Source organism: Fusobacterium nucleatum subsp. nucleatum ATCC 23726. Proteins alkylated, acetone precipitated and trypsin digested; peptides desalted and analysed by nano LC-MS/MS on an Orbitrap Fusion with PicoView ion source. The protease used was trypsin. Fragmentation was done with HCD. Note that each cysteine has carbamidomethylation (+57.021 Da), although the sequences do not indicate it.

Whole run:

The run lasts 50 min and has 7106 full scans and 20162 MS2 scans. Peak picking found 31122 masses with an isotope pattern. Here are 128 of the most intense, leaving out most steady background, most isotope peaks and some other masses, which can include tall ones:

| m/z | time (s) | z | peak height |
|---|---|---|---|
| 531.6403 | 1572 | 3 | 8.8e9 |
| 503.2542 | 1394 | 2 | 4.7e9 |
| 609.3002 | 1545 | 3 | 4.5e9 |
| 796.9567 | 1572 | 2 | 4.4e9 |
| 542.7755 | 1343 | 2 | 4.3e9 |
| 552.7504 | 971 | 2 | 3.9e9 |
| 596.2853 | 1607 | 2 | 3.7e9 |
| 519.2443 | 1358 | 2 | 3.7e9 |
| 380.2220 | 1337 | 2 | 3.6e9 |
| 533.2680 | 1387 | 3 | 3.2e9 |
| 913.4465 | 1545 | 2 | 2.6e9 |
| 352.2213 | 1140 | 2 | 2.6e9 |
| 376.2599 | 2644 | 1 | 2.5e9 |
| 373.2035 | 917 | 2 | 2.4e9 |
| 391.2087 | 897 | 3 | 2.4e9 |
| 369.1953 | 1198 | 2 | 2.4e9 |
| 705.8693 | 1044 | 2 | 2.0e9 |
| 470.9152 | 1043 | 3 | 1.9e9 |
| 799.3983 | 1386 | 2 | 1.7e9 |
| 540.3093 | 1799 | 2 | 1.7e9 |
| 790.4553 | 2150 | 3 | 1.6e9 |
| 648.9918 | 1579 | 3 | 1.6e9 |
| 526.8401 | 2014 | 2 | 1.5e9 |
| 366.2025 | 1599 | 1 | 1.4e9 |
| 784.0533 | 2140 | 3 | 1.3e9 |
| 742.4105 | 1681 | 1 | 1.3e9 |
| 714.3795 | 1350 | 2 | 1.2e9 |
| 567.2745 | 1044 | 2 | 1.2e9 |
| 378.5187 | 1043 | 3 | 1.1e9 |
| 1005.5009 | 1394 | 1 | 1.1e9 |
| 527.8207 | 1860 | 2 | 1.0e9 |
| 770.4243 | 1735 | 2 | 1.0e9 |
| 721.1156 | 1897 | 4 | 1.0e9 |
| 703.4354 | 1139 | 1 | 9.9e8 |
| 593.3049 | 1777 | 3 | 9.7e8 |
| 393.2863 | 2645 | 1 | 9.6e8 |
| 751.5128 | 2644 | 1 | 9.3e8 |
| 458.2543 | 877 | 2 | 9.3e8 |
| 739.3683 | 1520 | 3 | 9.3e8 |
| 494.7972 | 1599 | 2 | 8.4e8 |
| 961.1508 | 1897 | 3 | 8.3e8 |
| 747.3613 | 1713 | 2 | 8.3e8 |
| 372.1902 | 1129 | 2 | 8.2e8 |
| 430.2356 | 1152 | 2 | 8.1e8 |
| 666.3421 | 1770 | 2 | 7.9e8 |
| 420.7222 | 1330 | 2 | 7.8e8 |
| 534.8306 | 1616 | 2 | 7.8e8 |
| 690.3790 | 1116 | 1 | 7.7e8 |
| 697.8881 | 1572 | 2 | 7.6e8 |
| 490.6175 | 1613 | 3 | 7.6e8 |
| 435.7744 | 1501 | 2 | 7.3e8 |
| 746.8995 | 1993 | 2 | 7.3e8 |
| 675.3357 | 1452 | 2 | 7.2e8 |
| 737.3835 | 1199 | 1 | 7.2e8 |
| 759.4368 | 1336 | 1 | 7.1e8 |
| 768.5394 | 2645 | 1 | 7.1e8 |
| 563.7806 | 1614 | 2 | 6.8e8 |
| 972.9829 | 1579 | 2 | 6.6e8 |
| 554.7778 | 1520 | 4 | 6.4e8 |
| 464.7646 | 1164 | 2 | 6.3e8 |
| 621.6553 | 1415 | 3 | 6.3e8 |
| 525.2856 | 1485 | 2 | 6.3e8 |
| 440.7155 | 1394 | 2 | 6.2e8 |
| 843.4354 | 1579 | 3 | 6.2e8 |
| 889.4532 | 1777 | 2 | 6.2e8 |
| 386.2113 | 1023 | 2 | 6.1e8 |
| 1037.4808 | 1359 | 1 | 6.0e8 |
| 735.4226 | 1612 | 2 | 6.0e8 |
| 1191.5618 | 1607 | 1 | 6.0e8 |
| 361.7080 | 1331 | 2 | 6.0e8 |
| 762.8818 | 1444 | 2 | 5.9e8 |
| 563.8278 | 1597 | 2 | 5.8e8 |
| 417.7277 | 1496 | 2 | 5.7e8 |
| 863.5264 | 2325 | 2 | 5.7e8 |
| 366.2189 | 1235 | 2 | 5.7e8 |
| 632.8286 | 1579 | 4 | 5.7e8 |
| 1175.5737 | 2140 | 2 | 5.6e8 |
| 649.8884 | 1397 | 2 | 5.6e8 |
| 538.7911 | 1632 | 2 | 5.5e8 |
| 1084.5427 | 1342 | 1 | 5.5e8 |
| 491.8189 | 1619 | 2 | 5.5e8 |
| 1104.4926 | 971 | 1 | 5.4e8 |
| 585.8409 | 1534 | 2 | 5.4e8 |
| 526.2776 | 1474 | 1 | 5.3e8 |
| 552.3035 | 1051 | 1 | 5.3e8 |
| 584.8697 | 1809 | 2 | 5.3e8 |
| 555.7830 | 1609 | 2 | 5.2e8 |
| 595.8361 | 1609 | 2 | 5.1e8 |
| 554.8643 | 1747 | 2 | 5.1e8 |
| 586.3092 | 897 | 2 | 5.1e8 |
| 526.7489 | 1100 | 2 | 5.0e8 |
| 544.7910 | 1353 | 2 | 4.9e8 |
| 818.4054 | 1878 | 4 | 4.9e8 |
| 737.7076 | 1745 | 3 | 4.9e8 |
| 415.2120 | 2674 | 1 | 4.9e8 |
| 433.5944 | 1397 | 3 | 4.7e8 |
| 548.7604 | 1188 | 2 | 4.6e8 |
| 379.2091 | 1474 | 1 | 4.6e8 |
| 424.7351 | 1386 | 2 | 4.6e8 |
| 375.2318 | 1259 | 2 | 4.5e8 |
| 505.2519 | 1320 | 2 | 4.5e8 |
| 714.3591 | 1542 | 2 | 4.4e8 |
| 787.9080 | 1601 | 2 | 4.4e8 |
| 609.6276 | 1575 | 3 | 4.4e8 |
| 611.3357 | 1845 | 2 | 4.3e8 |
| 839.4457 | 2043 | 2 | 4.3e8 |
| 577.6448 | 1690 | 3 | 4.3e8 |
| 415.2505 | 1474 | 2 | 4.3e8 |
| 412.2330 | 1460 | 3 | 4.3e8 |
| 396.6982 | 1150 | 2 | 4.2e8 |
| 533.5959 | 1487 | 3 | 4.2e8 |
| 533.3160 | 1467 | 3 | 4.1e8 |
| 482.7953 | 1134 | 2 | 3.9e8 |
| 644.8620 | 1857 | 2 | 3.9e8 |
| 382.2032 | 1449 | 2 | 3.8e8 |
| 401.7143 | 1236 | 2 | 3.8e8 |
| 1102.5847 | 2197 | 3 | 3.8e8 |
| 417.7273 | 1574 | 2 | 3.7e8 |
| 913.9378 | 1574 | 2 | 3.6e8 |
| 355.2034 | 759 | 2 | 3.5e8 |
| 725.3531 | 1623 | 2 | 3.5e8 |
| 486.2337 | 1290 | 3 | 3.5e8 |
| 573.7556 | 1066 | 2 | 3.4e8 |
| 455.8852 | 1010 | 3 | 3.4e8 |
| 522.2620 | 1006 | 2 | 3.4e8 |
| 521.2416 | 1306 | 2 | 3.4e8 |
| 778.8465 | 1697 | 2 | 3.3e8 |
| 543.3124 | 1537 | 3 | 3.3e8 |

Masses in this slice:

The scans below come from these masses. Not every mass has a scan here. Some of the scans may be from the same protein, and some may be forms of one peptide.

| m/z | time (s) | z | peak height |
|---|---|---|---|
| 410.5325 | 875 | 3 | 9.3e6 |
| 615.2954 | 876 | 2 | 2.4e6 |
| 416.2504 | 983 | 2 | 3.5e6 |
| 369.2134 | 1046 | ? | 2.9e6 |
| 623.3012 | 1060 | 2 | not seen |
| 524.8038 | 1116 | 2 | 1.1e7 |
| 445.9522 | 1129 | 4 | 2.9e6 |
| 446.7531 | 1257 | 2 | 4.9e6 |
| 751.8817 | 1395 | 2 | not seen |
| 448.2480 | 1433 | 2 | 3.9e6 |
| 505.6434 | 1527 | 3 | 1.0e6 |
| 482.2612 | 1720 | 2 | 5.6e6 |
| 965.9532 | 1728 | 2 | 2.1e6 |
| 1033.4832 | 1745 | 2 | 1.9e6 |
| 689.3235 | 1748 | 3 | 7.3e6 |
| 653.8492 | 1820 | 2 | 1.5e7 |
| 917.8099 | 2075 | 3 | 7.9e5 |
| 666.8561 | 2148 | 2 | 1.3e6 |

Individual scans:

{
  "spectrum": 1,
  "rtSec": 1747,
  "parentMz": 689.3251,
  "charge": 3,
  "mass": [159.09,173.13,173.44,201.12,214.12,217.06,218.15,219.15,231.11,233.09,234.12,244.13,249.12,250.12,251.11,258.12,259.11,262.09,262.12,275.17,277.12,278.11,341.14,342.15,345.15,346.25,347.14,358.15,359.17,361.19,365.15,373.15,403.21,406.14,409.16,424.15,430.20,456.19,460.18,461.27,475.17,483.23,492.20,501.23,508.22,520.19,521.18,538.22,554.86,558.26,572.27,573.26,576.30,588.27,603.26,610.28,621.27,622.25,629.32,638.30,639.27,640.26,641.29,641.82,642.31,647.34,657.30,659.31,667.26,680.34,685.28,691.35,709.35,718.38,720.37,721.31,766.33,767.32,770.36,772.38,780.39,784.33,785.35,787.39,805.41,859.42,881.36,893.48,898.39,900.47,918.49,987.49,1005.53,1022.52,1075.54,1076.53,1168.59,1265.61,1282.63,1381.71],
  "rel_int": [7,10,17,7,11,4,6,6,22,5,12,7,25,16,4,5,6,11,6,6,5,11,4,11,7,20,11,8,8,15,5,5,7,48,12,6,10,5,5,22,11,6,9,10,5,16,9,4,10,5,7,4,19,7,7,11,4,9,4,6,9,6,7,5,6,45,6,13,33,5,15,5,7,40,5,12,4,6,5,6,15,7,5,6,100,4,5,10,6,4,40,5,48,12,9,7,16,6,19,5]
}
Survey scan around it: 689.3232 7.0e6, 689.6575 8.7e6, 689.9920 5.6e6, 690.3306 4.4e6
Proposed peptide: EFM[+15.9949]NFVNYSLSAADDKAK
Reliability: 99%
Fragment matches: y2-17 = 201.12, internal VN = 214.12, y2 = 218.15, internal DK = 244.13, a2 = 249.12, internal NY-28 = 250.12, b2-18 = 259.11, internal M[+15.9949]N = 262.09, b2 = 277.12, internal NY = 278.11, y3 = 346.25, internal NYS-18 = 347.14, internal NFV = 361.19, internal NYS = 365.15, y8^2+ = 403.21, b3-18 = 406.14, internal FM[+15.9949]N = 409.16, b3 = 424.15, y4 = 461.27, internal M[+15.9949]NFV = 508.22, b4-18 = 520.19, y5 = 576.30, b5-64 = 621.27, y6-18 = 629.32, y12^2+ = 641.82, y6 = 647.34, b5-18 = 667.26, b5 = 685.28, y13^2+ = 691.35, y7 = 718.38, b6-18 = 766.33, b6-17 = 767.32, b6 = 784.33, y8-18 = 787.39, y8 = 805.41, b7-17 = 881.36, b7 = 898.39, y9 = 918.49, y10 = 1005.53, y11 = 1168.59, y12-17 = 1265.61, y12 = 1282.63, y13 = 1381.71

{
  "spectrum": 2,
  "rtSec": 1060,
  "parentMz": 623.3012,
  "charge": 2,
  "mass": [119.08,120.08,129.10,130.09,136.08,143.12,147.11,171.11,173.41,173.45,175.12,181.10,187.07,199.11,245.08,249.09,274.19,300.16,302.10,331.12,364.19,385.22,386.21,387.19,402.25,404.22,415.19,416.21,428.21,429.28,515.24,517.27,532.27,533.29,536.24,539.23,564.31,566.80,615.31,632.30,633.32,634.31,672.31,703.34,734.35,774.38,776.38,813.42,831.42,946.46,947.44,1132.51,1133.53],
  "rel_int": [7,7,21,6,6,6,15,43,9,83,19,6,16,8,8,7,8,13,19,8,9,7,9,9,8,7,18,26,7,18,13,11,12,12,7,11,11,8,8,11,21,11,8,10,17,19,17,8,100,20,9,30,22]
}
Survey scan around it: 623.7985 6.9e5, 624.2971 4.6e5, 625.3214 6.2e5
Proposed peptide: IGEDPTTQQEK
Reliability: 99%
Fragment matches: y1-18 = 129.10, y1-17 = 130.09, a2 = 143.12, y1 = 147.11, b2 = 171.11, internal PT-18 = 181.10, internal GE = 187.07, internal PT = 199.11, internal ED = 245.08, b3 = 300.16, internal GED = 302.10, y3-17 = 387.19, y3 = 404.22, b4 = 415.19, y7^2+ = 416.21, internal PTTQ = 428.21, y4-17 = 515.24, y4 = 532.27, y5-18 = 615.31, y5 = 633.32, y6 = 734.35, y7-18 = 813.42, y7 = 831.42, y8 = 946.46, y10 = 1132.51

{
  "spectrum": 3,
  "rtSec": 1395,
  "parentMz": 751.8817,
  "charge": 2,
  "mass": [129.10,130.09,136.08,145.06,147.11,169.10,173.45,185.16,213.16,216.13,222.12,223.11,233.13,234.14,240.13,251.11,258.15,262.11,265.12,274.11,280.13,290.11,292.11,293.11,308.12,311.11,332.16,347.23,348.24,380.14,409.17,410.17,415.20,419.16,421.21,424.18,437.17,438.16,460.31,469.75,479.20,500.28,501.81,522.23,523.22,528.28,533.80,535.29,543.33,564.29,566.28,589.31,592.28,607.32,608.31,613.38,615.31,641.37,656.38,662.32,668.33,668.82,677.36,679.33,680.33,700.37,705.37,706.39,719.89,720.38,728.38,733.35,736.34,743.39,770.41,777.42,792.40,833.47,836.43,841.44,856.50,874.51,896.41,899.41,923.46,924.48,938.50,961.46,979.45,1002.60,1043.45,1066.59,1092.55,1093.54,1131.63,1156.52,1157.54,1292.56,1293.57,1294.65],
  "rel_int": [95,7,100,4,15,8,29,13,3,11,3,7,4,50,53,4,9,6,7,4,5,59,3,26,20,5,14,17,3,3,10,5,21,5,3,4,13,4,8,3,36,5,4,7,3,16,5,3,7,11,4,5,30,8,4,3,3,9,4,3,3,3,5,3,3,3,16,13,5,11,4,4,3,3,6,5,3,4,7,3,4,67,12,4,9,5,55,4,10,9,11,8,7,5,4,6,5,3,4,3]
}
Proposed peptide: GSYEKPAYM[+15.9949]IISK
Reliability: 99%
Fragment matches: y1-18 = 129.10, y1-17 = 130.09, imm(Y) = 136.08, b2 = 145.06, y1 = 147.11, y2-18 = 216.13, y2 = 234.14, a3 = 280.13, b3-18 = 290.11, b3 = 308.12, internal PAY = 332.16, y3 = 347.23, internal SYE = 380.14, a4 = 409.17, b4-18 = 419.16, internal YEK = 421.21, b4 = 437.17, y4 = 460.31, y8^2+ = 469.75, internal PAYM[+15.9949] = 479.20, b9^2+ = 522.23, y9^2+ = 533.80, y10-18^2+ = 589.31, internal PAYM[+15.9949]I = 592.28, b6 = 662.32, b7 = 733.35, y6 = 770.41, y7 = 841.44, y8-64 = 874.51, b8 = 896.41, y8 = 938.50, b9-64 = 979.45, y9-64 = 1002.60, b9 = 1043.45, y9 = 1066.59, b10 = 1156.52

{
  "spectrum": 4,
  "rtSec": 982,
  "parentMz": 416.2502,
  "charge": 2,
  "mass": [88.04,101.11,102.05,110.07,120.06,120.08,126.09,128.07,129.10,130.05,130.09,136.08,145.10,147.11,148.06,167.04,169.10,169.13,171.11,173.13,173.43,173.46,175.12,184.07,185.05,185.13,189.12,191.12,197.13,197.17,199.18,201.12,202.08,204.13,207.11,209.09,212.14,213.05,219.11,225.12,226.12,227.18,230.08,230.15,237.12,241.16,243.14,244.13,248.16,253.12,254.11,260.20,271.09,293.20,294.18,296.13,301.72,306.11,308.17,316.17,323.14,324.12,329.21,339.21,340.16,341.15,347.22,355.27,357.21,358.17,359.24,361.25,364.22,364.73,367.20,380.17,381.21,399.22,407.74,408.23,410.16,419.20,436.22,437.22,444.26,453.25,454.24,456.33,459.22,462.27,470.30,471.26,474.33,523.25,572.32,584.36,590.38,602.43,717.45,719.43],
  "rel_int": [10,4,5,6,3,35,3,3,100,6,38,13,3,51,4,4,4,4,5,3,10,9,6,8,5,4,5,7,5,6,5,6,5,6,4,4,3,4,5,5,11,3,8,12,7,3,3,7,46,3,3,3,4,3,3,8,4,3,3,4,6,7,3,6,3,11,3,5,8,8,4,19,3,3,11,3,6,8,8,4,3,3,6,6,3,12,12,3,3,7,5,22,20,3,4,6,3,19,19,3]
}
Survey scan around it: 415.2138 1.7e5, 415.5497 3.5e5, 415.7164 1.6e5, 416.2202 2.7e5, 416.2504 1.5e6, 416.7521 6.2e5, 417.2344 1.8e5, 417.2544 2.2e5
Proposed peptide: NDKLITK
Reliability: 99%
Fragment matches: imm(D) = 88.04, imm(K) = 101.11, y1-18 = 129.10, y1-17 = 130.09, y1 = 147.11, a2 = 202.08, b2-17 = 213.05, b2 = 230.08, y2-18 = 230.15, y2 = 248.16, y5-17^2+ = 293.20, y5^2+ = 301.72, b3-18 = 340.16, b3-17 = 341.15, internal KLI = 355.27, internal DKL = 357.21, b3 = 358.17, y3 = 361.25, precursor-17^2+ = 407.74, b4-18 = 453.25, b4-17 = 454.24, internal DKLI = 470.30, b4 = 471.26, y4 = 474.33, y5 = 602.43, y6 = 717.45

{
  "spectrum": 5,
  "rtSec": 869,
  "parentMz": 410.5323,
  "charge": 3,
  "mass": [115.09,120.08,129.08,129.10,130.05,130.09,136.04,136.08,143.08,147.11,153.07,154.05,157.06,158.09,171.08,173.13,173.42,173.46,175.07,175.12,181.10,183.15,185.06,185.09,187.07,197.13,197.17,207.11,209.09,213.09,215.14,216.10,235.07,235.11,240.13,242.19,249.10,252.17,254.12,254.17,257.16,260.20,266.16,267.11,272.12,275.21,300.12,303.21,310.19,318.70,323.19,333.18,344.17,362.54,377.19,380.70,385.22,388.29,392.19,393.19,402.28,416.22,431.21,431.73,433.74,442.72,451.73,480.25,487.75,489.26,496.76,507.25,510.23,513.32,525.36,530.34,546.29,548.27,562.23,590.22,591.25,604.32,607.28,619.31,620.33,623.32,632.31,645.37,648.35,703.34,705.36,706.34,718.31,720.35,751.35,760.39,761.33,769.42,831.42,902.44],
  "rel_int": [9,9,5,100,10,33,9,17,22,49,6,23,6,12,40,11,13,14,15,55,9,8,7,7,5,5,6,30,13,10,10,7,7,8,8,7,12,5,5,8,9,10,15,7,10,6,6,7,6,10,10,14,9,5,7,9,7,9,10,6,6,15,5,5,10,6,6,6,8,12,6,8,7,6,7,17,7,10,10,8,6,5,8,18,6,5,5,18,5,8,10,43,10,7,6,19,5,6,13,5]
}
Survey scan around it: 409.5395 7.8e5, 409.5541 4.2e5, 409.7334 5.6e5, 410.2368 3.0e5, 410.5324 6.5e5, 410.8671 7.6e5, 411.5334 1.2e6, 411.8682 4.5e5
Proposed peptide: SM[+15.9949]EPDEHKIK
Reliability: 90%
Fragment matches: y1-18 = 129.10, y1-17 = 130.09, y1 = 147.11, b2-64 = 171.08, y2-18 = 242.19, y2 = 260.20, b3-64 = 300.12, y5-18^2+ = 318.70, y6^2+ = 385.22, y3 = 388.29, y7^2+ = 433.74, y8-18^2+ = 489.26, y4 = 525.36, y6 = 769.42

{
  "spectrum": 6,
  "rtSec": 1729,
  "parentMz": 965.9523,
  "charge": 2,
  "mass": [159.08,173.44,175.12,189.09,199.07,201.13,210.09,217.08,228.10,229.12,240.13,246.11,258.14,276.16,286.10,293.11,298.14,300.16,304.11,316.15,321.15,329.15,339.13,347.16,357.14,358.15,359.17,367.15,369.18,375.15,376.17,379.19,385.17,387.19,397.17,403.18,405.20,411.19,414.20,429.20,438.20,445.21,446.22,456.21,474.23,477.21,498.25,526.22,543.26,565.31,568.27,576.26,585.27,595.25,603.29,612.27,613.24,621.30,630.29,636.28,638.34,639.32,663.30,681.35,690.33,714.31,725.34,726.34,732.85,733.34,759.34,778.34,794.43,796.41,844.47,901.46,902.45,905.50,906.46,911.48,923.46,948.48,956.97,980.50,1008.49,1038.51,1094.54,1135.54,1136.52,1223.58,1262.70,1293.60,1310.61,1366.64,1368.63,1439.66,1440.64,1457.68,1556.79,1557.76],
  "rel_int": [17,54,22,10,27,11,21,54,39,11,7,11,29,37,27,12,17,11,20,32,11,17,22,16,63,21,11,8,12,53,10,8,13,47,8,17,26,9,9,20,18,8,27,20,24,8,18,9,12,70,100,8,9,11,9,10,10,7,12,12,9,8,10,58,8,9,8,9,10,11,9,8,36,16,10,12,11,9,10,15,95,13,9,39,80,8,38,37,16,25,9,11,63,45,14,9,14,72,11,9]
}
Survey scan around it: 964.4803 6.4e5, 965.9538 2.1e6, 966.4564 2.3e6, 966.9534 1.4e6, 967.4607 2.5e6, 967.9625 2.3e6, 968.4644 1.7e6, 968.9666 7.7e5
Proposed peptide: ASSEVFSENGELLYEEK
Reliability: 99%
Fragment matches: b2 = 159.08, internal SE-28 = 189.09, internal SE-18 = 199.07, internal SE = 217.08, b3-18 = 228.10, b3 = 246.11, y2-18 = 258.14, y2 = 276.16, internal SSE-18 = 286.10, internal YE = 293.11, internal SEV-18 = 298.14, internal GEL = 300.16, internal SSE = 304.11, internal SEV = 316.15, a4 = 347.16, b4-18 = 357.14, b4 = 375.15, y3-18 = 387.19, internal SSEV = 403.18, y3 = 405.20, internal NGEL = 414.20, a5 = 446.22, b5-18 = 456.21, b5 = 474.23, y4 = 568.27, b6-18 = 603.29, b6 = 621.30, y5 = 681.35, y6 = 794.43, y7-17 = 906.46, y7 = 923.46, y8 = 980.50, y9 = 1094.54, y10 = 1223.58, y11-17 = 1293.60, y11 = 1310.61, y12-18 = 1439.66, y12-17 = 1440.64, y12 = 1457.68

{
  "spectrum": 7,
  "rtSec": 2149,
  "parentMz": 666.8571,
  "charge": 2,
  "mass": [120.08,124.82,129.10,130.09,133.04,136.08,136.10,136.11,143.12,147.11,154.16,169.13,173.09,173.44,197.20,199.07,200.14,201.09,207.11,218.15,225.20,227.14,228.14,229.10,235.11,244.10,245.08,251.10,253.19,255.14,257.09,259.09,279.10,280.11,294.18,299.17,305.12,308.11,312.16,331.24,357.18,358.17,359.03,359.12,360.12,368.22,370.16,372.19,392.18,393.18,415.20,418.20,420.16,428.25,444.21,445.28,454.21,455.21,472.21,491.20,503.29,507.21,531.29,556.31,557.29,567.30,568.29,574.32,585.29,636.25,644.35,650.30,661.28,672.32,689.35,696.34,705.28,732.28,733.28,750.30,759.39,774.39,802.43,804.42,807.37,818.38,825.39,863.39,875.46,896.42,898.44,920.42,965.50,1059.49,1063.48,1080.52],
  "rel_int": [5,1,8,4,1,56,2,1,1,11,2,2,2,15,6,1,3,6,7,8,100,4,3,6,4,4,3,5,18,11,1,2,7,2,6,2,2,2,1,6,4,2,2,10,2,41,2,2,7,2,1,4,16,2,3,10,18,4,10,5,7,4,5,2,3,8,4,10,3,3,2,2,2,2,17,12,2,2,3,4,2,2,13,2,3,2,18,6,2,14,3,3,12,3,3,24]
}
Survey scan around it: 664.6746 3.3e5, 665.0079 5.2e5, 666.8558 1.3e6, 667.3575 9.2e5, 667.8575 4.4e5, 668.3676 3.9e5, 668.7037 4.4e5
Proposed peptide: [+26.0157]-LLDYIDENLAK
Reliability: 90%
Fragment matches: y1-18 = 129.10, y1-17 = 130.09, imm(Y) = 136.08, y1 = 147.11, y2-18 = 200.14, y2 = 218.15, a2 = 225.20, internal NL = 228.14, internal EN = 244.10, internal DE = 245.08, internal DY-28 = 251.10, b2 = 253.19, internal DY = 279.10, internal NLA = 299.17, y3 = 331.24, internal ENL = 357.18, internal DEN = 359.12, b3 = 368.22, internal LDY = 392.18, y4-17 = 428.25, y4 = 445.28, a4 = 503.29, internal DYID = 507.21, b4 = 531.29, y5-18 = 556.31, y5-17 = 557.29, y5 = 574.32, y6-17 = 672.32, y6 = 689.35, b6 = 759.39, y7 = 802.43, y8 = 965.50, y9 = 1080.52

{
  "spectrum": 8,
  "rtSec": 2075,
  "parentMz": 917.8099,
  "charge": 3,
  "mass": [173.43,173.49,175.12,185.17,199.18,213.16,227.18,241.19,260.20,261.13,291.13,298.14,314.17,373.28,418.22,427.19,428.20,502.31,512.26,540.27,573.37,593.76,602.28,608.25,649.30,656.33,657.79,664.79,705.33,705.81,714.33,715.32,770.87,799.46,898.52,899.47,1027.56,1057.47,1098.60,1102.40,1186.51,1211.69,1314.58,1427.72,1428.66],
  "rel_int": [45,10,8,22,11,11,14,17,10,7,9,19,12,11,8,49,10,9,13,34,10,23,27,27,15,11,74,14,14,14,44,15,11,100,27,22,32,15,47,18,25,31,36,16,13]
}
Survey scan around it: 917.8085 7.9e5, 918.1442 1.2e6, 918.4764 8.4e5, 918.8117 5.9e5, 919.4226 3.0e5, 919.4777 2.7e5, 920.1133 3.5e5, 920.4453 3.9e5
Proposed peptide: VLGM[+15.9949]DHTETGEQLLLAEVPEAEILK
Reliability: 99%
Fragment matches: a2 = 185.17, internal LL-28 = 199.18, b2 = 213.16, internal LL = 227.18, y2 = 260.20, internal LAE = 314.17, y3 = 373.28, internal PEAE = 427.19, internal PEAEI = 540.27, y5 = 573.37, b11^2+ = 593.76, b12^2+ = 657.79, b13-18^2+ = 705.33, b13-17^2+ = 705.81, b13^2+ = 714.33, b14^2+ = 770.87, y7 = 799.46, y8 = 898.52, y9 = 1027.56, b10 = 1057.47, y10 = 1098.60, b11 = 1186.51, y11 = 1211.69, b12 = 1314.58

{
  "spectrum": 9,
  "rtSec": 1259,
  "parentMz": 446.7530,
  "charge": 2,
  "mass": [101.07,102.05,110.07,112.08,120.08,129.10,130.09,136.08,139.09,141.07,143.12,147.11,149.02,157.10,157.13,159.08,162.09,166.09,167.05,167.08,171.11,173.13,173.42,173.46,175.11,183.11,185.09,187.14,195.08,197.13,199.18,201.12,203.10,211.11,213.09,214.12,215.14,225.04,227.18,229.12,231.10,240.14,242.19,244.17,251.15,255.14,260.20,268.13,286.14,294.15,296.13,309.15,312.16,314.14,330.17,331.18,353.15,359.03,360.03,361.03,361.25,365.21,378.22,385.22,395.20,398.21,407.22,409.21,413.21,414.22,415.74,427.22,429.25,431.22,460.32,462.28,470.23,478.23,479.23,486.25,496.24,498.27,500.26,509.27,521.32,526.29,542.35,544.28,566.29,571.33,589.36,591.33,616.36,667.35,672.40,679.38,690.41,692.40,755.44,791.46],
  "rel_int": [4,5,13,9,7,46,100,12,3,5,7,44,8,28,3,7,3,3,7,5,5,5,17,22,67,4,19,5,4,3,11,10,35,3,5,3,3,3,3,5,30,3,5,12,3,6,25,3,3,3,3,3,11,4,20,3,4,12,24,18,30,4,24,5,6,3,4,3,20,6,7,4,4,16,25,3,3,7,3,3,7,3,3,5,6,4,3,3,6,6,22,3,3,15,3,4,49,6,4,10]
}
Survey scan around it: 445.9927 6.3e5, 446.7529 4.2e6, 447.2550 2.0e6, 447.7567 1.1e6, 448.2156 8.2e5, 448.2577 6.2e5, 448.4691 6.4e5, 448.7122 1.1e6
Proposed peptide: TTTEVTLK
Reliability: 99%
Fragment matches: imm(E) = 102.05, y1-18 = 129.10, y1-17 = 130.09, y1 = 147.11, a2 = 175.11, b2-18 = 185.09, b2 = 203.10, y2-18 = 242.19, y2 = 260.20, b3-18 = 286.14, internal TEV-18 = 312.16, internal TEV = 330.17, y3 = 361.25, internal TTEV = 431.22, y4 = 460.32, y5 = 589.36, y6-18 = 672.40, y6 = 690.41, y7 = 791.46

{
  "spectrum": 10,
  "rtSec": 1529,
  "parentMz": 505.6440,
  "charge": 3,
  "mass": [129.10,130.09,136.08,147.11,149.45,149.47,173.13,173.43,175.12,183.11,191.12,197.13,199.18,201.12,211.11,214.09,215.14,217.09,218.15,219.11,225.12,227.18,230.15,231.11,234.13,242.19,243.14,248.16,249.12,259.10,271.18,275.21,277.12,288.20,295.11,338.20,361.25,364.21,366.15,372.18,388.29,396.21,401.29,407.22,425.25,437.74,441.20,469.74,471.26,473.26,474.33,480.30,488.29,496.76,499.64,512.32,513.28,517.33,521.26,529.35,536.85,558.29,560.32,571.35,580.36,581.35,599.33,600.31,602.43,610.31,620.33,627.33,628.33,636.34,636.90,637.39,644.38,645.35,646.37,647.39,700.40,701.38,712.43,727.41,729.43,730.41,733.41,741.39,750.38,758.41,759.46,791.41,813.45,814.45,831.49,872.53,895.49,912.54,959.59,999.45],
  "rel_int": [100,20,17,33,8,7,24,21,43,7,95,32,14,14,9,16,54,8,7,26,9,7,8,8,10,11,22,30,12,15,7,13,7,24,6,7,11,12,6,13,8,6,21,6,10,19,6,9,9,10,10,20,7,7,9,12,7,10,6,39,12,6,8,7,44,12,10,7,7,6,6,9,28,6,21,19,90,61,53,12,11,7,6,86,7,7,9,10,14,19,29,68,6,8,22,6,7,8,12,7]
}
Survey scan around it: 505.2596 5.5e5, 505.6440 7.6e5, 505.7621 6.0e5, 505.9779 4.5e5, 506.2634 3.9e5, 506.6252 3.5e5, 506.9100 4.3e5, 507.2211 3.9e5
Relative to scan 4, this peptide measures about 683.42 Da heavier. Recurring here: scan 4's y1, y2, y3, y4 and y5.
Proposed peptide: ELLSLKNDKLITK
Reliability: 99%
Fragment matches: y1-18 = 129.10, y1-17 = 130.09, y1 = 147.11, a2 = 215.14, b2-18 = 225.12, y2-18 = 230.15, b2 = 243.14, y2 = 248.16, y3 = 361.25, internal LKND = 471.26, y4 = 474.33, y8^2+ = 480.30, precursor-18^3+ = 499.64, y9^2+ = 536.85, y10^2+ = 580.36, y5 = 602.43, y11^2+ = 636.90, y7 = 831.49, b8-18 = 895.49, y8 = 959.59

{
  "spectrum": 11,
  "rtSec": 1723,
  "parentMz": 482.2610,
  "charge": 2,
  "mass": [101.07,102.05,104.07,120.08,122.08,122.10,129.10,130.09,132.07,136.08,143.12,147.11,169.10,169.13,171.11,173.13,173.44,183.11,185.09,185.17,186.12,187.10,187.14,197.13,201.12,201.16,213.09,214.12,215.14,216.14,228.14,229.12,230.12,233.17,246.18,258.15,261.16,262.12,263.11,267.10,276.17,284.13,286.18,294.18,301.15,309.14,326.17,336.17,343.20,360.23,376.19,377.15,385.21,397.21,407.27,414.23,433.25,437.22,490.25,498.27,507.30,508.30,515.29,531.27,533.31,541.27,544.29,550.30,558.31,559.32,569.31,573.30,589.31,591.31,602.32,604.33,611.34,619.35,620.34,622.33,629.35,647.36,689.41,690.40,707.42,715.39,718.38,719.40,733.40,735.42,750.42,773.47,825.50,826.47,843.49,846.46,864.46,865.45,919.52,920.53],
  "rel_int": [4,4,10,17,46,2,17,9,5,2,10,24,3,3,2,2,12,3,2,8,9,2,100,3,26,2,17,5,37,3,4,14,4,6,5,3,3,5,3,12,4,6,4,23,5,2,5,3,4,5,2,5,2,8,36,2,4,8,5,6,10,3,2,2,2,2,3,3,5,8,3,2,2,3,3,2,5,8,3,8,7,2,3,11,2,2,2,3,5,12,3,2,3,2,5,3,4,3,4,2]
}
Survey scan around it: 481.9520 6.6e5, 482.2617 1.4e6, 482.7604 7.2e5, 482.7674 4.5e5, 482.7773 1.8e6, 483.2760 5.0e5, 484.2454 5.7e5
Proposed peptide: VELDFNVK
Reliability: 99%
Fragment matches: imm(E) = 102.05, imm(F) = 120.08, y1-18 = 129.10, y1-17 = 130.09, y1 = 147.11, a2 = 201.12, b2 = 229.12, y2 = 246.18, y3-17 = 343.20, y3 = 360.23, y4 = 507.30, y5-18 = 604.33, y5 = 622.33, y6-17 = 718.38, y6 = 735.42, y7-18 = 846.46, y7 = 864.46

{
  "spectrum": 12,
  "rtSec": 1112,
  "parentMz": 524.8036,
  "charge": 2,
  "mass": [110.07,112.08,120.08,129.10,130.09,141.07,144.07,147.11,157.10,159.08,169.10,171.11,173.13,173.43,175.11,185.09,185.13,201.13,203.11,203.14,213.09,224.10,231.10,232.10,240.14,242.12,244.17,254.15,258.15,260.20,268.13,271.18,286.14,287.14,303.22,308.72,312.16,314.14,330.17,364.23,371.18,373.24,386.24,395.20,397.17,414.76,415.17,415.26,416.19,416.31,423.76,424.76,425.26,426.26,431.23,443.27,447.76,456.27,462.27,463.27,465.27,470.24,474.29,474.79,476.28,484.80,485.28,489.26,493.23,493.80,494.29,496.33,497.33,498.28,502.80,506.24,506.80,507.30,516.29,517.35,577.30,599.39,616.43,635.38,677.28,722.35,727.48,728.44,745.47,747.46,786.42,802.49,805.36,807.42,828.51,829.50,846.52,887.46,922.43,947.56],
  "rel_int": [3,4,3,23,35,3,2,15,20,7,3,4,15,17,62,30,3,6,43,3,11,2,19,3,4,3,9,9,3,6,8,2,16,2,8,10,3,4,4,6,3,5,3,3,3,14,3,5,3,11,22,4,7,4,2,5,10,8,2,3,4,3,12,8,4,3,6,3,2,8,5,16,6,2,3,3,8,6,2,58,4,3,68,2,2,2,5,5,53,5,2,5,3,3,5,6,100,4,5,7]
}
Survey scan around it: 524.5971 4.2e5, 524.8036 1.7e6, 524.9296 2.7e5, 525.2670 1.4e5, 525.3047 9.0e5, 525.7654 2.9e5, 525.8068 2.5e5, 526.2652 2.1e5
Compared with scan 9, the neutral mass is about 156.10 Da heavier. The peaks in common include scan 9's b2. Shifted by that mass: scan 9's y1 to 303.22 (y2 here), y2 to 416.31 (y3 here), y3 to 517.35 (y4 here), y4 to 616.43 (y5 here), y5 to 745.47 (y6 here).
Proposed peptide: TTTEVTLKR
Reliability: 99%
Fragment matches: internal VT-28 = 173.13, a2 = 175.11, b2-18 = 185.09, internal VT = 201.13, b2 = 203.11, internal TE-18 = 213.09, internal TE = 231.10, b3-18 = 286.14, y2 = 303.22, y5^2+ = 308.72, y6-18^2+ = 364.23, y6^2+ = 373.24, y7-18^2+ = 414.76, y3 = 416.31, y7^2+ = 423.76, y8^2+ = 474.29, y4 = 517.35, y5-17 = 599.39, y5 = 616.43, y6-17 = 728.44, y6 = 745.47, y7-18 = 828.51, y7-17 = 829.50, y7 = 846.52, y8 = 947.56

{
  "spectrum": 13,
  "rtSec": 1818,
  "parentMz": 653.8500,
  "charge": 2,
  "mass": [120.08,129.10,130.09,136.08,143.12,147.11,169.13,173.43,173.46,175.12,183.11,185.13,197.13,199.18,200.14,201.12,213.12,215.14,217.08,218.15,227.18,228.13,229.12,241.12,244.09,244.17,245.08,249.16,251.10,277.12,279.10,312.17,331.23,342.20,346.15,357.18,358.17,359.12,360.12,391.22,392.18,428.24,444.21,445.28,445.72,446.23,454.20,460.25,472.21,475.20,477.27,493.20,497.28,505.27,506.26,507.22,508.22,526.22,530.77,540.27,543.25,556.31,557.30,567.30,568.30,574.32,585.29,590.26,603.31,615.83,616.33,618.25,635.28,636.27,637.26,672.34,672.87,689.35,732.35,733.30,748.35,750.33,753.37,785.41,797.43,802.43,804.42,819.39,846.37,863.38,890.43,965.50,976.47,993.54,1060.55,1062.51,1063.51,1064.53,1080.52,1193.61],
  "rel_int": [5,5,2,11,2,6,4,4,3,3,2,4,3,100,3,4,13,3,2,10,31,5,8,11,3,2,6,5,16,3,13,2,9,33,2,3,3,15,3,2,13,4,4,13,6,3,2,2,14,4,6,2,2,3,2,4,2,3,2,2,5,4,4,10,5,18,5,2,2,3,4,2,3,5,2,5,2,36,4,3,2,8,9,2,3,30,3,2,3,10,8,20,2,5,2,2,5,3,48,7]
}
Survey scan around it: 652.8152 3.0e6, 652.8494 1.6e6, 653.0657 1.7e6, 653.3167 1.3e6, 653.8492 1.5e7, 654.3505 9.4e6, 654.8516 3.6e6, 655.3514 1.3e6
Against scan 7, the neutral mass is about 26.01 Da lighter. Recurring here: scan 7's y2, y3, y4, y5, y6, y7, y8 and y9. Moved by the same mass: that scan's b2 to 227.18, b3 to 342.20, b4 to 505.27.
Proposed peptide: LLDYIDENLAK
Reliability: 99%
Fragment matches: y1-18 = 129.10, y1-17 = 130.09, imm(Y) = 136.08, y1 = 147.11, internal LA = 185.13, a2 = 199.18, y2-18 = 200.14, y2-17 = 201.12, internal DE-28 = 217.08, y2 = 218.15, b2 = 227.18, internal NL = 228.13, internal LD = 229.12, internal EN = 244.09, internal DE = 245.08, internal DY-28 = 251.10, internal DY = 279.10, y3 = 331.23, b3 = 342.20, internal ENL = 357.18, internal DEN = 359.12, internal LDY = 392.18, y4 = 445.28, internal IDEN = 472.21, a4 = 477.27, b4 = 505.27, y5-18 = 556.31, y5-17 = 557.30, y5 = 574.32, y6 = 689.35, y7-17 = 785.41, y7 = 802.43, y8 = 965.50, b8 = 976.47, y9-18 = 1062.51, y9 = 1080.52, y10 = 1193.61

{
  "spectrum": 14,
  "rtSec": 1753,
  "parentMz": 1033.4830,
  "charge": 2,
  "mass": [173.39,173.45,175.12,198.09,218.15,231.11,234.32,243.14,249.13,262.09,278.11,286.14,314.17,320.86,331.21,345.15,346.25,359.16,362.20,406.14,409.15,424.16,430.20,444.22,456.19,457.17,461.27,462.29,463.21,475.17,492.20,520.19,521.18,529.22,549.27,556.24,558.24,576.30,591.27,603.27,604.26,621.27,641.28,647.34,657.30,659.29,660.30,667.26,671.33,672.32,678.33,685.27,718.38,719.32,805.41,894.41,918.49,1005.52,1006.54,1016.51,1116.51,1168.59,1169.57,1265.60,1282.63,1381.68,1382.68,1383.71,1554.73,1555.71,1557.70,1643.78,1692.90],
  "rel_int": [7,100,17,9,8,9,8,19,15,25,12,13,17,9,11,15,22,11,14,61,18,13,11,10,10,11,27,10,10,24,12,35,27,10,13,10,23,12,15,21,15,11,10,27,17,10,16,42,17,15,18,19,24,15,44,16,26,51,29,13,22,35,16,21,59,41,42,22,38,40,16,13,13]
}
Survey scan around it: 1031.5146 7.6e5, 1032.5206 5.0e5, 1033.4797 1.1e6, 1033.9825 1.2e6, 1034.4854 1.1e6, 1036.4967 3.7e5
The same neutral mass as scan 1, in a different charge state and at about the same time. Recurring here: that scan's y5, y6, y7, y8, y9, y10, y11 and y12.
Proposed peptide: EFM[+15.9949]NFVNYSLSAADDKAK
Reliability: 99%
Fragment matches: y2 = 218.15, a2 = 249.13, y3 = 346.25, b3-18 = 406.14, internal FM[+15.9949]N = 409.15, y4 = 461.27, b4-18 = 520.19, y5 = 576.30, y6 = 647.34, b5-18 = 667.26, b5 = 685.27, y7 = 718.38, y8 = 805.41, y9 = 918.49, y10 = 1005.52, y11 = 1168.59, y12-17 = 1265.60, y12 = 1282.63, y13 = 1381.68, y13 M+1 = 1382.68

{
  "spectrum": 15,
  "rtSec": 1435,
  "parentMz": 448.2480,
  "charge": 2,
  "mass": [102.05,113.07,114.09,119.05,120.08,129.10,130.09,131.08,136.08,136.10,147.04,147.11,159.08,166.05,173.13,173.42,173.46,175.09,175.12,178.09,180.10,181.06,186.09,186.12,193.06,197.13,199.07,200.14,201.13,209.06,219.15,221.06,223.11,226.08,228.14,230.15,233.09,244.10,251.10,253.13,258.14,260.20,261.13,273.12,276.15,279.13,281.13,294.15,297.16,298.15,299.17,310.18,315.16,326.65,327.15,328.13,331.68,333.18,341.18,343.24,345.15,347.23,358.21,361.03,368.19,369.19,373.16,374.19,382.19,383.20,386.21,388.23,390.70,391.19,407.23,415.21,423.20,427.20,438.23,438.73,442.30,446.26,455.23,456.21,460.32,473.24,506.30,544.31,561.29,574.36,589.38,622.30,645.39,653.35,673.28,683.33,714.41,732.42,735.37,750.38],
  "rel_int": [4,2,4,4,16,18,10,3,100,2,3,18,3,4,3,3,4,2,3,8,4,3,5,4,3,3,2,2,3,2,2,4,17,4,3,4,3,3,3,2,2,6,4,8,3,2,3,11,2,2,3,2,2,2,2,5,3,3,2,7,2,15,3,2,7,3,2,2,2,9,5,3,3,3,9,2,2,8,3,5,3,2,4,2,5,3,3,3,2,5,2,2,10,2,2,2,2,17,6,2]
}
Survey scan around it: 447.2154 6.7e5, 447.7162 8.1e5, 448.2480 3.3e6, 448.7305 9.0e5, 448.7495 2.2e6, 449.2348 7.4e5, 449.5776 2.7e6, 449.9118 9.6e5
Proposed peptide: YSANISLK
Reliability: 99%
Fragment matches: y1-18 = 129.10, y1-17 = 130.09, internal SA-28 = 131.08, imm(Y) = 136.08, y1 = 147.11, internal SA = 159.08, internal IS-28 = 173.13, internal AN = 186.09, internal NI-28 = 200.14, internal IS = 201.13, a2 = 223.11, internal NI = 228.14, b2-18 = 233.09, b2 = 251.10, y2 = 260.20, internal SAN = 273.12, a3 = 294.15, internal NIS-18 = 297.16, internal ANI = 299.17, internal NIS = 315.16, y3 = 347.23, internal SANI = 386.21, y4-18 = 442.30, y4 = 460.32, y5 = 574.36, y6 = 645.39, y7-18 = 714.41, y7 = 732.42

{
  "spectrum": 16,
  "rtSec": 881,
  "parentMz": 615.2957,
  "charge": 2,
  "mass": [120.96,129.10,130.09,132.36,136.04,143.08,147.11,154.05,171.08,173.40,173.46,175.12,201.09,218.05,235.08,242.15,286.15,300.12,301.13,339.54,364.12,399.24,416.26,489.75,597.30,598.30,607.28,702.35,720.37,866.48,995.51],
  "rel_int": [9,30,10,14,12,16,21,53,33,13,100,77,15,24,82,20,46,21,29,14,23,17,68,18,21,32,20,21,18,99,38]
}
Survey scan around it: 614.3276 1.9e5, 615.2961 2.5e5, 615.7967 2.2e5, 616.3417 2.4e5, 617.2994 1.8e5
Proposed peptide: SM[+15.9949]EPDEHKIK
Reliability: 90%
Fragment matches: y1-18 = 129.10, y1-17 = 130.09, y1 = 147.11, b2-64 = 171.08, b2 = 235.08, b3 = 364.12, y8-17^2+ = 489.75, internal PDEHKI = 720.37, y7 = 866.48, y8 = 995.51

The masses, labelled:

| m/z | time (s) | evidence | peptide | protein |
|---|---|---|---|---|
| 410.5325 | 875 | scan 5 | SM[+15.9949]EPDEHKIK | MORN repeat protein (D5RFV0) |
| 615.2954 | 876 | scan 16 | SM[+15.9949]EPDEHKIK | MORN repeat protein (D5RFV0) |
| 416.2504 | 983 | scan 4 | NDKLITK | MORN repeat protein (D5RFV0) |
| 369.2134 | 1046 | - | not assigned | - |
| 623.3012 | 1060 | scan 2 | IGEDPTTQQEK | fusA |
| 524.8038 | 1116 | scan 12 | TTTEVTLKR | MORN repeat protein (D5RFV0) |
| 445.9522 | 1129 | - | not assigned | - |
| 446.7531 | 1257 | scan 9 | TTTEVTLK | MORN repeat protein (D5RFV0) |
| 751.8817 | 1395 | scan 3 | GSYEKPAYM[+15.9949]IISK | MORN repeat protein (D5RFV0) |
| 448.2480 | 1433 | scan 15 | YSANISLK | MORN repeat protein (D5RFV0) |
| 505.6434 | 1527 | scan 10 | ELLSLKNDKLITK | MORN repeat protein (D5RFV0) |
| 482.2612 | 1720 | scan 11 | VELDFNVK | MORN repeat protein (D5RFV0) |
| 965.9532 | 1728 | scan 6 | ASSEVFSENGELLYEEK | MORN repeat protein (D5RFV0) |
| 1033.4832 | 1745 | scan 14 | EFM[+15.9949]NFVNYSLSAADDKAK | MORN repeat protein (D5RFV0) |
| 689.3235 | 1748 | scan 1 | EFM[+15.9949]NFVNYSLSAADDKAK | MORN repeat protein (D5RFV0) |
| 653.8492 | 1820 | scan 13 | LLDYIDENLAK | MORN repeat protein (D5RFV0) |
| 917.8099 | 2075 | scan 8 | VLGM[+15.9949]DHTETGEQLLLAEVPEAEILK | fusA |
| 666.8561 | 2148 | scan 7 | [+26.0157]-LLDYIDENLAK | MORN repeat protein (D5RFV0) |

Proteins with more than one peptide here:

- Scans 1, 3, 4, 5, 6, 7, 9, 10, 11, 12, 13, 14, 15 and 16: 11 peptides of MORN repeat protein (HMPREF0397_2085, D5RFV0). These scans cover residues 35-42, 59-69, 75-82, 84-100, 104-121, 128-140, 152-170 and 179-191 of its 343 residues.
- Scans 2 and 8: 2 peptides of Elongation factor G (fusA, D5REM4). These scans cover residues 286-296 and 625-649 of its 690 residues.